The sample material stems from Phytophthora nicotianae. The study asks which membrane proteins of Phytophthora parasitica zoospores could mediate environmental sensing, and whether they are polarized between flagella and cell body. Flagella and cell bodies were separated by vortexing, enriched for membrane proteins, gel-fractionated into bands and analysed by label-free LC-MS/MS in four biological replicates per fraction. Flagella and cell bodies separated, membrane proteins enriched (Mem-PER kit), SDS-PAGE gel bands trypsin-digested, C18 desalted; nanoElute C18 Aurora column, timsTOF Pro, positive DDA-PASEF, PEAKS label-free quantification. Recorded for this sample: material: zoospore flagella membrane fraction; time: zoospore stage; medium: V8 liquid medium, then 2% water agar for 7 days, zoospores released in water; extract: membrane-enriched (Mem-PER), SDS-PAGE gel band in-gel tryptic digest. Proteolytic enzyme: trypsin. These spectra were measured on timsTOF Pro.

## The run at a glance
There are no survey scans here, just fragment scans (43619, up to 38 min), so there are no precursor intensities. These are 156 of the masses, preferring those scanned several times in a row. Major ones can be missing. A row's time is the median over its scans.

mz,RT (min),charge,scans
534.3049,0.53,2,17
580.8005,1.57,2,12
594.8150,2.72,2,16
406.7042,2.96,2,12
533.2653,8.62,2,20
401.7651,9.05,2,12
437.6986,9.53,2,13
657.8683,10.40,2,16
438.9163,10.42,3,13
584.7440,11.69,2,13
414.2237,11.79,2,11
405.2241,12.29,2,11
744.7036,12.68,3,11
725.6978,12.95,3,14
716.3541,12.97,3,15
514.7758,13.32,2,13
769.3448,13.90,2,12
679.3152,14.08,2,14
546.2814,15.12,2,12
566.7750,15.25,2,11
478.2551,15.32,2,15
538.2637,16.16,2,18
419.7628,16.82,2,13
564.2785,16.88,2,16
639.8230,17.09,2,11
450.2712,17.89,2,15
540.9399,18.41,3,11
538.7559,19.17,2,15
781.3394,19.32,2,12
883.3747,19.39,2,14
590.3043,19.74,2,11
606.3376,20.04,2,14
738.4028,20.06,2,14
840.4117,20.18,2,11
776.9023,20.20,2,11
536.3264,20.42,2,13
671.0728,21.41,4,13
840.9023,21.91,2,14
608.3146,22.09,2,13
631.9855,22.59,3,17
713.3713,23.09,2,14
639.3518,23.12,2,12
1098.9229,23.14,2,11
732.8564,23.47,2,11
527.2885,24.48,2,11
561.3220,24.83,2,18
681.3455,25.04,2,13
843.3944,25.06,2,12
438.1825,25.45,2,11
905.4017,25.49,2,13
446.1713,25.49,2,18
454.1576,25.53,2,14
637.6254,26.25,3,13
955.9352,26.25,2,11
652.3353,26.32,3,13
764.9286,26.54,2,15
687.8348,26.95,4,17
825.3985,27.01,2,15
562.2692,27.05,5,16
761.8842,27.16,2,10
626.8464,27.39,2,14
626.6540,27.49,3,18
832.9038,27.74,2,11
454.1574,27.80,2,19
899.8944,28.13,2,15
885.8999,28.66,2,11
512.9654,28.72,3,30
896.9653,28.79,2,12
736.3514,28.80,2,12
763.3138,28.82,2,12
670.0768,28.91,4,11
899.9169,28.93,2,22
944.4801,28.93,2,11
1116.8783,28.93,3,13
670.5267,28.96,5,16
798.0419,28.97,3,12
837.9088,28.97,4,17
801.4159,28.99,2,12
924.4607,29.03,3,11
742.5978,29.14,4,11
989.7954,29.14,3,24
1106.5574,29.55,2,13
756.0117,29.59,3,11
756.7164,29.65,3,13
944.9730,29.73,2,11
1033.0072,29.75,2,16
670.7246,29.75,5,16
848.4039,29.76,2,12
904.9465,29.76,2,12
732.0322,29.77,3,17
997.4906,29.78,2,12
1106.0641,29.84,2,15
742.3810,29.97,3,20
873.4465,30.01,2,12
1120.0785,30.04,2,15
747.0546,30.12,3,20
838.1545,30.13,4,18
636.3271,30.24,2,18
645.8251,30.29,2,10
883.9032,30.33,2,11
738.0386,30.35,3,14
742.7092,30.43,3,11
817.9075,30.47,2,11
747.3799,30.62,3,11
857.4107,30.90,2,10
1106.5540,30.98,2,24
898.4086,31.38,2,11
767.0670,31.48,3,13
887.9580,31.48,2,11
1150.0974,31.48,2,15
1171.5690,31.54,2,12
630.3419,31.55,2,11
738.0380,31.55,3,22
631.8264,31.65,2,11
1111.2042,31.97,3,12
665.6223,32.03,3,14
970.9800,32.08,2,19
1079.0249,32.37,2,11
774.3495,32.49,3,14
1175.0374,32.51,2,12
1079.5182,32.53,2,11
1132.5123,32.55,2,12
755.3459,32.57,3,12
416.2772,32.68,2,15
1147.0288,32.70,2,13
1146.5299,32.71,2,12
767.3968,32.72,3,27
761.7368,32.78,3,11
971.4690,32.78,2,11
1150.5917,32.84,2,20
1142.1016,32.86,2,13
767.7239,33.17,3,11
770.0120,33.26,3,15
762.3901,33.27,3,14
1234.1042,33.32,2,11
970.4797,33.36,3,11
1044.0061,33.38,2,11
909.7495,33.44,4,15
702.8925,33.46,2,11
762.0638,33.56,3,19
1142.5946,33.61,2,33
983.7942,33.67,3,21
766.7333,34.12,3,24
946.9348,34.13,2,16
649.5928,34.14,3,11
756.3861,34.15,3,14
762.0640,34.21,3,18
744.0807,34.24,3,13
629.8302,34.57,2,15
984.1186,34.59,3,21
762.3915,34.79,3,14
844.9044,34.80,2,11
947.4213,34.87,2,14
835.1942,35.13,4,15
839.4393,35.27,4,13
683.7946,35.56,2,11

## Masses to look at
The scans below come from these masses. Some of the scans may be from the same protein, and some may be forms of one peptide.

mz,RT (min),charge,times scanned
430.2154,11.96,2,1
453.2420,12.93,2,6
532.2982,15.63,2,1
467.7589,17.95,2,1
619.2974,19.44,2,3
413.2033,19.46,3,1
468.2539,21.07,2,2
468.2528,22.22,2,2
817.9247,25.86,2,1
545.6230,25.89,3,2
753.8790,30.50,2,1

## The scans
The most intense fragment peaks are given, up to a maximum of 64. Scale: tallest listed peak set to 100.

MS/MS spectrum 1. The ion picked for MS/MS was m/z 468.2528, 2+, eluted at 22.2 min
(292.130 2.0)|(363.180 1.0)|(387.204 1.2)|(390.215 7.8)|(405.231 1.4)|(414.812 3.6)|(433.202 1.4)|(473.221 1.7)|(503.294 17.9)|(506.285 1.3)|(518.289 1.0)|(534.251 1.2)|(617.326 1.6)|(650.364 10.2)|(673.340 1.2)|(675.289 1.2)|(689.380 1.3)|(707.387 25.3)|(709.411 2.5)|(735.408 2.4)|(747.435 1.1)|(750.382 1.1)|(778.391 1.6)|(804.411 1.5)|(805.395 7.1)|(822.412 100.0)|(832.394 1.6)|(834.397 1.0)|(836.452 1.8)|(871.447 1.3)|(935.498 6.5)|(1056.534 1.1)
Peaks accounted for: y3 = 390.215; y4 = 503.294; y5 = 650.364; y6-H2O = 689.380; y6 = 707.387; y7-H2O = 804.411; y7-NH3 = 805.395; y7 = 822.412; precursor = 935.498
Possible peptides: {"LN[Deamidated]GFLTNR": 0.99}

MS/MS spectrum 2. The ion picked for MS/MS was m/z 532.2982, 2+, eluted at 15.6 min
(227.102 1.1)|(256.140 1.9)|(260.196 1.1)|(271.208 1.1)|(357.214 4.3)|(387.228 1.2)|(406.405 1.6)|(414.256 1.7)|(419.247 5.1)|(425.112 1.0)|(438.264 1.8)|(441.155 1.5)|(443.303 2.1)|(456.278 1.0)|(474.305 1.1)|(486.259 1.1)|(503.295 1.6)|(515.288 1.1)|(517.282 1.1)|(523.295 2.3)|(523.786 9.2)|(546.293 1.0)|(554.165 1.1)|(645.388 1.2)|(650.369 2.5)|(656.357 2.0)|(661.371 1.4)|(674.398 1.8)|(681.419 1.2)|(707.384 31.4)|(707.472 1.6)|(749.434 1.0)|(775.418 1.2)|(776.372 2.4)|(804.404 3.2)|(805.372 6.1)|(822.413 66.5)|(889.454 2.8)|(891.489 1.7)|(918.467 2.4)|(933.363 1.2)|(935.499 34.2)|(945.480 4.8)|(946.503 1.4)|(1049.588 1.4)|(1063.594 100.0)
Relative to scan 1, the neutral mass is about 128.09 Da heavier. Shared peaks include that scan's y4, y5, y6 and y7.
Peaks accounted for: b3 = 357.214; y4 = 503.295; precursor-H2O++ = 523.295; precursor-NH3++ = 523.786; y5 = 650.369; y6 = 707.384; y7-H2O = 804.404; y7 = 822.413; y8-NH3 = 918.467; y8 = 935.499; precursor = 1063.594
Possible peptides: {"KLN[Deamidated]GFLTNR": 0.99}

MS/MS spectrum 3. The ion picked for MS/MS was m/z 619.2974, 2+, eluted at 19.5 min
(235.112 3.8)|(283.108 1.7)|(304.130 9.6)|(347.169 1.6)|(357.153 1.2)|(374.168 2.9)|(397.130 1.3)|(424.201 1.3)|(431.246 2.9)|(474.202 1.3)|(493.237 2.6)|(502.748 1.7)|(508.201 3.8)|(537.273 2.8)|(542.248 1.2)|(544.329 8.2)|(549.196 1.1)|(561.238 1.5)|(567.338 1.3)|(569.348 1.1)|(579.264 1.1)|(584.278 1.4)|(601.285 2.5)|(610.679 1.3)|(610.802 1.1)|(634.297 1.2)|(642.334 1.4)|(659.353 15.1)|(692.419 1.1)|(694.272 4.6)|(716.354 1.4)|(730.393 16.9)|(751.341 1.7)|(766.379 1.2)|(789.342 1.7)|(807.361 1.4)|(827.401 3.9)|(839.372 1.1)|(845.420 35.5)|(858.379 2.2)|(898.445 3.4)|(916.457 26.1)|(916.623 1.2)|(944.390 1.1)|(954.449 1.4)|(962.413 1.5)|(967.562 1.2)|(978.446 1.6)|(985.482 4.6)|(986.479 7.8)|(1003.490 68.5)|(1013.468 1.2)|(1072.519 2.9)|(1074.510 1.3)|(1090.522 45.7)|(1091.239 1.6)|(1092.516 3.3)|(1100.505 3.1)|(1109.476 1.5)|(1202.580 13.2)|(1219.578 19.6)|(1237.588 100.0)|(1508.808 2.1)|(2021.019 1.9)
Peaks accounted for: b2 = 235.112; b3-H2O = 304.130; y3 = 431.246; y9-H2O++ = 493.237; b5 = 508.201; y4 = 544.329; b6-H2O = 561.238; y5-NH3 = 642.334; y5 = 659.353; b7 = 694.272; y6 = 730.393; b8-H2O = 789.342; b8 = 807.361; y7-H2O = 827.401; y7 = 845.420; y8-H2O = 898.445; y8 = 916.457; y9-H2O = 985.482; y9 = 1003.490; y10-H2O = 1072.519; y10 = 1090.522; precursor = 1237.588
Possible peptides: {"FSSADADLFHK": 0.99}

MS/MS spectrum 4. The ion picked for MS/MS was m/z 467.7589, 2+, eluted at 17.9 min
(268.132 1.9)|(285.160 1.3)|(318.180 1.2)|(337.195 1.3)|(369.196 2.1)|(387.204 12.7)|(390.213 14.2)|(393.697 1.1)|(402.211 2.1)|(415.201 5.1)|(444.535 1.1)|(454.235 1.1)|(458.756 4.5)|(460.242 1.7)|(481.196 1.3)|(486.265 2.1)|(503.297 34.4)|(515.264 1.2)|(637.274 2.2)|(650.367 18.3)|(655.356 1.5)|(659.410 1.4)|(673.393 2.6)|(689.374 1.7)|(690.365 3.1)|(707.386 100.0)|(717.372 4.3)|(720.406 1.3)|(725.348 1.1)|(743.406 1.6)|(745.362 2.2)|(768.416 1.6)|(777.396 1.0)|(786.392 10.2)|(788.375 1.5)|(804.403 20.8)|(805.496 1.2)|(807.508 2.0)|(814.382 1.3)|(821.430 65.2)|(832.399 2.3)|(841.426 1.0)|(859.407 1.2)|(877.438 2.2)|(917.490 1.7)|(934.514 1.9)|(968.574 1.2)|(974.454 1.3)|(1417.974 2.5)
Compared with scan 1, this peptide measures about 0.99 Da lighter. Recurring here: scan 1's y3, y4, y5 and y6. Moved by the same mass: scan 1's y7 to 821.430.
Peaks accounted for: b3-NH3 = 268.132; b3 = 285.160; y3 = 390.213; y7-H2O++ = 402.211; b4-NH3 = 415.201; precursor-H2O++ = 458.756; y4-NH3 = 486.265; y4 = 503.297; y5 = 650.367; y6-H2O = 689.374; y6-NH3 = 690.365; y6 = 707.386; y7-NH3 = 804.403; y7 = 821.430; precursor = 934.514
Possible peptides: {"LNGFLTNR": 0.99}

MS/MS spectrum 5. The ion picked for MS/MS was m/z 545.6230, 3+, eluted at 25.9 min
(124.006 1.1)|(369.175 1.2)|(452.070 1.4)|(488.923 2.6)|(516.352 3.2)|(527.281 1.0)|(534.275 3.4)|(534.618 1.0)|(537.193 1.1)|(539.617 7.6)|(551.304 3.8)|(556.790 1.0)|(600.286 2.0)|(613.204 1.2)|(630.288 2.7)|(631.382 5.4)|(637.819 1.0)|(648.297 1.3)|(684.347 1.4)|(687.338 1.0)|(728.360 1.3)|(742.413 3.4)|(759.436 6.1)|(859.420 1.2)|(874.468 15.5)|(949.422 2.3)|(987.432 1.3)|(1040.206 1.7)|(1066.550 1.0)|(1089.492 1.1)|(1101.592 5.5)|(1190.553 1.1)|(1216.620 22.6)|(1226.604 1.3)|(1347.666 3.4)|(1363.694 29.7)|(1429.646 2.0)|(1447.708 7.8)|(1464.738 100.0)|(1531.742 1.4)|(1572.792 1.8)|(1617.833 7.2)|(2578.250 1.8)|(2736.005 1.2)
Peaks accounted for: y5 = 516.352; precursor-H2O+++ = 539.617; y10++ = 551.304; b6-H2O = 630.288; y6 = 631.382; b6 = 648.297; y7-NH3 = 742.413; y7 = 759.436; y8 = 874.468; b9-NH3 = 987.432; y10 = 1101.592; b11 = 1190.553; y11 = 1216.620; y12 = 1363.694; y13-NH3 = 1447.708; y13 = 1464.738
Possible peptides: {"GITFDNLDQDAGLKK": 0.99}

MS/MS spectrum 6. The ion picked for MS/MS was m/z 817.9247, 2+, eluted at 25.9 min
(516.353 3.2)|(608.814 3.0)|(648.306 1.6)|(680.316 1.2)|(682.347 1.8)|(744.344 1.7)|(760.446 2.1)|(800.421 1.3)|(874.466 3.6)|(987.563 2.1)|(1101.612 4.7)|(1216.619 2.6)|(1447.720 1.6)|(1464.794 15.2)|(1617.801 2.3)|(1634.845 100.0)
Same neutral mass as scan 5, at another charge and at about the same time. The peaks in common include that scan's b6, y5, y8 and y11.
Peaks accounted for: y5 = 516.353; y11++ = 608.814; b6 = 648.306; y12++ = 682.347; y8 = 874.466; y11 = 1216.619; y13-NH3 = 1447.720; precursor = 1634.845
Possible peptides: {"GITFDNLDQDAGLKK": 0.90}

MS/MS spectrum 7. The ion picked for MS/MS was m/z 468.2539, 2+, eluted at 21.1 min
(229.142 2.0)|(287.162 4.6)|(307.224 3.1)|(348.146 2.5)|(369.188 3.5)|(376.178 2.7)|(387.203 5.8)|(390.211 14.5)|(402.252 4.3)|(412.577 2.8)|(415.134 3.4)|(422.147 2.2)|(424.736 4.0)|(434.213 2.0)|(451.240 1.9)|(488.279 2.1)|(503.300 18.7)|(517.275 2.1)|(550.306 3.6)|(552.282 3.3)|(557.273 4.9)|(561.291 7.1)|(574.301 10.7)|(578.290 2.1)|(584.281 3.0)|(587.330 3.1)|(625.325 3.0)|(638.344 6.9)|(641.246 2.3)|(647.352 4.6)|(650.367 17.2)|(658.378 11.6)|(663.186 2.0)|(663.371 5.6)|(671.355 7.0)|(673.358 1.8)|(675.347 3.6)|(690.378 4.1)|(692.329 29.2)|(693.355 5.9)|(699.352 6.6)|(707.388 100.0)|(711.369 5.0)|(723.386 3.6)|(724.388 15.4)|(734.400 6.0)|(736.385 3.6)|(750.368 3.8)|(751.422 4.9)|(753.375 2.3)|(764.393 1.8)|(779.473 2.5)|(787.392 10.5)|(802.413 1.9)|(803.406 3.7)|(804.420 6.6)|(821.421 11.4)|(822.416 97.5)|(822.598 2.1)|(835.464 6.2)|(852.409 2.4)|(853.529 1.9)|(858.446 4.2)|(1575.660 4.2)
Same precursor as scan 1. Shared peaks include scan 1's y3, y4, y5, y6 and y7.
Peaks accounted for: y3 = 390.211; y4 = 503.300; b6 = 647.352; y5 = 650.367; y6 = 707.388; y7 = 822.416
Possible peptides: {"LN[Deamidated]GFLTNR": 0.99}

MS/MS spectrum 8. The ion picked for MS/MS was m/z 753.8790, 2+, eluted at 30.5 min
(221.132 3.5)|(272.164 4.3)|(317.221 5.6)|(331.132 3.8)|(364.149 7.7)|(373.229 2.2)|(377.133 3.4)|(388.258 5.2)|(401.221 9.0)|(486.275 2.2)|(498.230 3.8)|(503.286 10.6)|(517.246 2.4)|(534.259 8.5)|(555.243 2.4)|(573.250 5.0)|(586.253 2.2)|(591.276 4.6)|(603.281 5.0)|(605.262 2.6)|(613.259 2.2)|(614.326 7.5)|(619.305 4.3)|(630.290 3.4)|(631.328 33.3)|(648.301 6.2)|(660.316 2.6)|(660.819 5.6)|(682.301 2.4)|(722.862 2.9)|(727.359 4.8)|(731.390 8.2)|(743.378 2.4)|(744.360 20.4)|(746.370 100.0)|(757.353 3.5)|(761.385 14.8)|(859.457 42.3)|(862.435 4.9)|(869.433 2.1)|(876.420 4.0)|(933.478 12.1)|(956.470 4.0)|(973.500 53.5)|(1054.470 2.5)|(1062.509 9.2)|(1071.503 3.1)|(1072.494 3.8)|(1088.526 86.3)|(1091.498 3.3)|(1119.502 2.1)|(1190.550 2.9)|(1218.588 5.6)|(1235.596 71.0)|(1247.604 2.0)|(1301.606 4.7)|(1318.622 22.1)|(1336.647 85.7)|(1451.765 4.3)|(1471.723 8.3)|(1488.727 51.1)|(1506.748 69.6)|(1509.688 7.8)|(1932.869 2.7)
Against scan 6, this peptide measures about 128.09 Da lighter. The peaks in common include that scan's b6. Shifted by that mass: scan 6's y5 to 388.258 (y4 here), y8 to 746.370 (y7 here), y11 to 1088.526 (y10 here).
Peaks accounted for: b3 = 272.164; y3 = 317.221; y4 = 388.258; b4-H2O = 401.221; y5 = 503.286; b5 = 534.259; b6-H2O = 630.290; b6 = 648.301; y12-NH3++ = 660.316; b7-H2O = 743.378; b7-NH3 = 744.360; y7 = 746.370; b7 = 761.385; y8 = 859.457; b8 = 876.420; y9-NH3 = 956.470; y9 = 973.500; y10-NH3 = 1071.503; y10 = 1088.526; b10 = 1119.502; b11 = 1190.550; y11 = 1235.596; y12-H2O = 1318.622; y12 = 1336.647; precursor = 1506.748
Possible peptides: {"GITFDNLDQDAGLK": 0.99}

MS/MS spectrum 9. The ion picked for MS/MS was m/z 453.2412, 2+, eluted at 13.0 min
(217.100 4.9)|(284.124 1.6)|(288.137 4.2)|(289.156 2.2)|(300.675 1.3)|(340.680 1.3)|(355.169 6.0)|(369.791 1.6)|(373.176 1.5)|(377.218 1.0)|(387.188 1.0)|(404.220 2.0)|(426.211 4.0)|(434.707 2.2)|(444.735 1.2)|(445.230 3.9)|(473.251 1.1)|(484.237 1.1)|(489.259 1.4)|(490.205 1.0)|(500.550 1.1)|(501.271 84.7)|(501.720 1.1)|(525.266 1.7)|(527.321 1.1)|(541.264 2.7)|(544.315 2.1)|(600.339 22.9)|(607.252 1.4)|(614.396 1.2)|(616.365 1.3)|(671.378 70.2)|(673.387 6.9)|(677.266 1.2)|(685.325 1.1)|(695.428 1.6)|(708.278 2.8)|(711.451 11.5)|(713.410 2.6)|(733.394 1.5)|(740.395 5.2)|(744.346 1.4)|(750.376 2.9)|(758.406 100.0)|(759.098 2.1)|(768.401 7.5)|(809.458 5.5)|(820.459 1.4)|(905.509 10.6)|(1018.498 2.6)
Peaks accounted for: b2-H2O = 217.100; int(PDA) = 284.124; b3-H2O = 288.137; y6++ = 300.675; y4-NH3 = 387.188; y4 = 404.220; precursor-NH3++ = 444.735; y5-NH3 = 484.237; y5 = 501.271; y6 = 600.339; y7 = 671.378; y8-H2O = 740.395; y8 = 758.406
Possible peptides: {"FSAVPDAAK": 0.99}

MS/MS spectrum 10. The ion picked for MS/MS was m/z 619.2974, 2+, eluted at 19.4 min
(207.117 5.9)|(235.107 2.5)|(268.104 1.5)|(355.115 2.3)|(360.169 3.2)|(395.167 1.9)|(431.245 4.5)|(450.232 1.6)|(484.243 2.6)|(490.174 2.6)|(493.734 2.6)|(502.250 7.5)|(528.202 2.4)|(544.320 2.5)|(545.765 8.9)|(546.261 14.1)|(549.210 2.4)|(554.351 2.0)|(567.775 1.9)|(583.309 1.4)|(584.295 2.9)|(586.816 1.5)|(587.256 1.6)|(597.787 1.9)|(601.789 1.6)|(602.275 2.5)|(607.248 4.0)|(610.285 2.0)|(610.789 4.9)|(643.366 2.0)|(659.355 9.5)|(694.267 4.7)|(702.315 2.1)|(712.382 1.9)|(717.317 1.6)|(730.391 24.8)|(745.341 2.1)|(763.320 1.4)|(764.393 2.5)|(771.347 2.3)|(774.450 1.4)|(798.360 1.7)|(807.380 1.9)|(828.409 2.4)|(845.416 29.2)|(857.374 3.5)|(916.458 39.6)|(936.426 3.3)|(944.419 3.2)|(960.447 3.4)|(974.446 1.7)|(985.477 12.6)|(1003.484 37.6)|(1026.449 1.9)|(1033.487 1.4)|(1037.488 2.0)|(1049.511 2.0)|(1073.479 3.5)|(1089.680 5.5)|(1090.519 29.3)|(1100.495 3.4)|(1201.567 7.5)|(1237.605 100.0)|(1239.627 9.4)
The same precursor as scan 3 and at about the same time. Shared peaks include scan 3's y3, y4, y5, y6, y7, y8, y9 and y10.
Peaks accounted for: b2 = 235.107; y3 = 431.245; y9-NH3++ = 493.734; y9++ = 502.250; y4 = 544.320; y10++ = 545.765; precursor-H2O++ = 610.285; precursor-NH3++ = 610.789; y5 = 659.355; b7 = 694.267; y6-H2O = 712.382; y6 = 730.391; y7 = 845.416; y8 = 916.458; b9-H2O = 936.426; y9-H2O = 985.477; y9 = 1003.484; b10-H2O = 1073.479; y10 = 1090.519
Possible peptides: {"FSSADADLFHK": 0.99}

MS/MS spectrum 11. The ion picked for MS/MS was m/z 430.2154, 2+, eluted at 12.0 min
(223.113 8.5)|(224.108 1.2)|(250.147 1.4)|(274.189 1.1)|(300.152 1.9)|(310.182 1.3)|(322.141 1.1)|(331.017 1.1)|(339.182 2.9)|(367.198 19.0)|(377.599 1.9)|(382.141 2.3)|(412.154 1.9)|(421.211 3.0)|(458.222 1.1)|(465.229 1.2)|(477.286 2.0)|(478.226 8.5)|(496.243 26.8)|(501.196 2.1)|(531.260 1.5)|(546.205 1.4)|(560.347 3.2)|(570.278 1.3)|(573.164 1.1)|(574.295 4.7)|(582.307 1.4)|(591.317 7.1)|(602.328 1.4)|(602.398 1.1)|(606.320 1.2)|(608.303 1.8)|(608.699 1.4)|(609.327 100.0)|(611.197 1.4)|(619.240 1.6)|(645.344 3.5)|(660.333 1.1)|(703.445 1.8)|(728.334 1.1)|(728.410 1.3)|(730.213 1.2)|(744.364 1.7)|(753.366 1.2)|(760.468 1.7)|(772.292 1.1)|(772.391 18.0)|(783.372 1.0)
Peaks accounted for: y3 = 367.198; precursor-H2O++ = 421.211; y4 = 496.243; y5-H2O = 591.317; y5 = 609.327; y6 = 772.391
Possible peptides: {"SYIEGYK": 0.99}

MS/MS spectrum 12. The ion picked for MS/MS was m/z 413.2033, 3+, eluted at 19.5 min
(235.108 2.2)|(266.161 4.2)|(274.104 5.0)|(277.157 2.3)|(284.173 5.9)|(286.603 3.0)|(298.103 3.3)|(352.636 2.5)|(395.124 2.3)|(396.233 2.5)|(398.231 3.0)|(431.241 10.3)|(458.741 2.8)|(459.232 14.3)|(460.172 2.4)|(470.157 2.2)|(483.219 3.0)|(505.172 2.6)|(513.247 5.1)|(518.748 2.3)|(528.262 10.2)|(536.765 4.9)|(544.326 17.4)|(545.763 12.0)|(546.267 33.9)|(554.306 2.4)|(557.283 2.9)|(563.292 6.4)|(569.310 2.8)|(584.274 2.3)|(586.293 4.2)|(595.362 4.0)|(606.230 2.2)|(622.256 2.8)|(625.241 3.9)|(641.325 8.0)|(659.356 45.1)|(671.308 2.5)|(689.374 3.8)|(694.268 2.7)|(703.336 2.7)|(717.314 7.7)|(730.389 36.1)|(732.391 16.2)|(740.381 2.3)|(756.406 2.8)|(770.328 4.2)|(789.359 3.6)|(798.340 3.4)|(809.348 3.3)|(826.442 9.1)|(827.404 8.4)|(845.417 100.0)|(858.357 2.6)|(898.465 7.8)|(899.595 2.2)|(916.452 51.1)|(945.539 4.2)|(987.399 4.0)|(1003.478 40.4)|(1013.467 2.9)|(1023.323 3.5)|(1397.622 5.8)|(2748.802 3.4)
Same neutral mass as scan 3, in a different charge state and at about the same time. Recurring here: that scan's b7, y3, y4, y5, y6, y7, y8 and y9.
Peaks accounted for: b2 = 235.108; y2-H2O = 266.161; int(SAD) = 274.104; y2 = 284.173; y3 = 431.241; int(DLFH) = 513.247; y4 = 544.326; y10++ = 545.763; y5 = 659.356; b7 = 694.268; y6 = 730.389; y7-H2O = 827.404; y7 = 845.417; y8 = 916.452; y9 = 1003.478
Possible peptides: {"FSSADADLFHK": 0.99}

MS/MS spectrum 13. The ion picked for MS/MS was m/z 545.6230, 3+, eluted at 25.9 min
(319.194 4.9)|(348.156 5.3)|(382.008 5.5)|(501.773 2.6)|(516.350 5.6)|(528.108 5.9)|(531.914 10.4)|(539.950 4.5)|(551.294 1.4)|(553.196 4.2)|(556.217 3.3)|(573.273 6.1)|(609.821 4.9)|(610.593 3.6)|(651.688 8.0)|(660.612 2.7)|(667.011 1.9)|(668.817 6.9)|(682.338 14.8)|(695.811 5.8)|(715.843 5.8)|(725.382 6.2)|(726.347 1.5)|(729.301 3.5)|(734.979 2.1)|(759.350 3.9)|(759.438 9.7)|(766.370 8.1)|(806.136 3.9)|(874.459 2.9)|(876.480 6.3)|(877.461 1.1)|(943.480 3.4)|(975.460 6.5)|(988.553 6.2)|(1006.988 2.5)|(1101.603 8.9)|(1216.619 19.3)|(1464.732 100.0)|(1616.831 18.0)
Same precursor as scan 5 and at about the same time. Shared peaks include scan 5's y5, y7, y8, y10, y10++, y11 and y13.
Peaks accounted for: y5 = 516.350; precursor-NH3+++ = 539.950; y10++ = 551.294; y12++ = 682.338; y7 = 759.438; y8 = 874.459; y10 = 1101.603; y11 = 1216.619; y13 = 1464.732
Possible peptides: {"GITFDNLDQDAGLKK": 0.99}

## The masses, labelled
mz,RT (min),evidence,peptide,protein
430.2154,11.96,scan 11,SYIEGYK,"Fructose-1,6-bisphosphatase, cytosolic (A0A0W8DV53)"
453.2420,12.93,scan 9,FSAVPDAAK,"Fructose-1,6-bisphosphatase, cytosolic (A0A0W8DV53)"
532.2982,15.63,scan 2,KLN[Deamidated]GFLTNR,"Fructose-1,6-bisphosphatase, cytosolic (A0A0W8DV53)"
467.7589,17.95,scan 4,LNGFLTNR,"Fructose-1,6-bisphosphatase, cytosolic (A0A0W8DV53)"
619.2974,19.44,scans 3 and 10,FSSADADLFHK,"Fructose-1,6-bisphosphatase, cytosolic (A0A0W8DV53)"
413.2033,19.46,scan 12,FSSADADLFHK,"Fructose-1,6-bisphosphatase, cytosolic (A0A0W8DV53)"
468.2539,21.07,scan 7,LN[Deamidated]GFLTNR,"Fructose-1,6-bisphosphatase, cytosolic (A0A0W8DV53)"
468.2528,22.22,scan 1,LN[Deamidated]GFLTNR,"Fructose-1,6-bisphosphatase, cytosolic (A0A0W8DV53)"
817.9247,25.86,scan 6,GITFDNLDQDAGLKK,"Fructose-1,6-bisphosphatase, cytosolic (A0A0W8DV53)"
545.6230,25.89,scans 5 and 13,GITFDNLDQDAGLKK,"Fructose-1,6-bisphosphatase, cytosolic (A0A0W8DV53)"
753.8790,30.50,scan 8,GITFDNLDQDAGLK,"Fructose-1,6-bisphosphatase, cytosolic (A0A0W8DV53)"

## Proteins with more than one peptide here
- Scans 1, 2, 3, 4, 5, 6, 7, 8, 9, 10, 11, 12 and 13: 7 peptides of Fructose-1,6-bisphosphatase, cytosolic (AM587_10008768, A0A0W8DV53). These scans cover residues 2-51 of its 483 residues.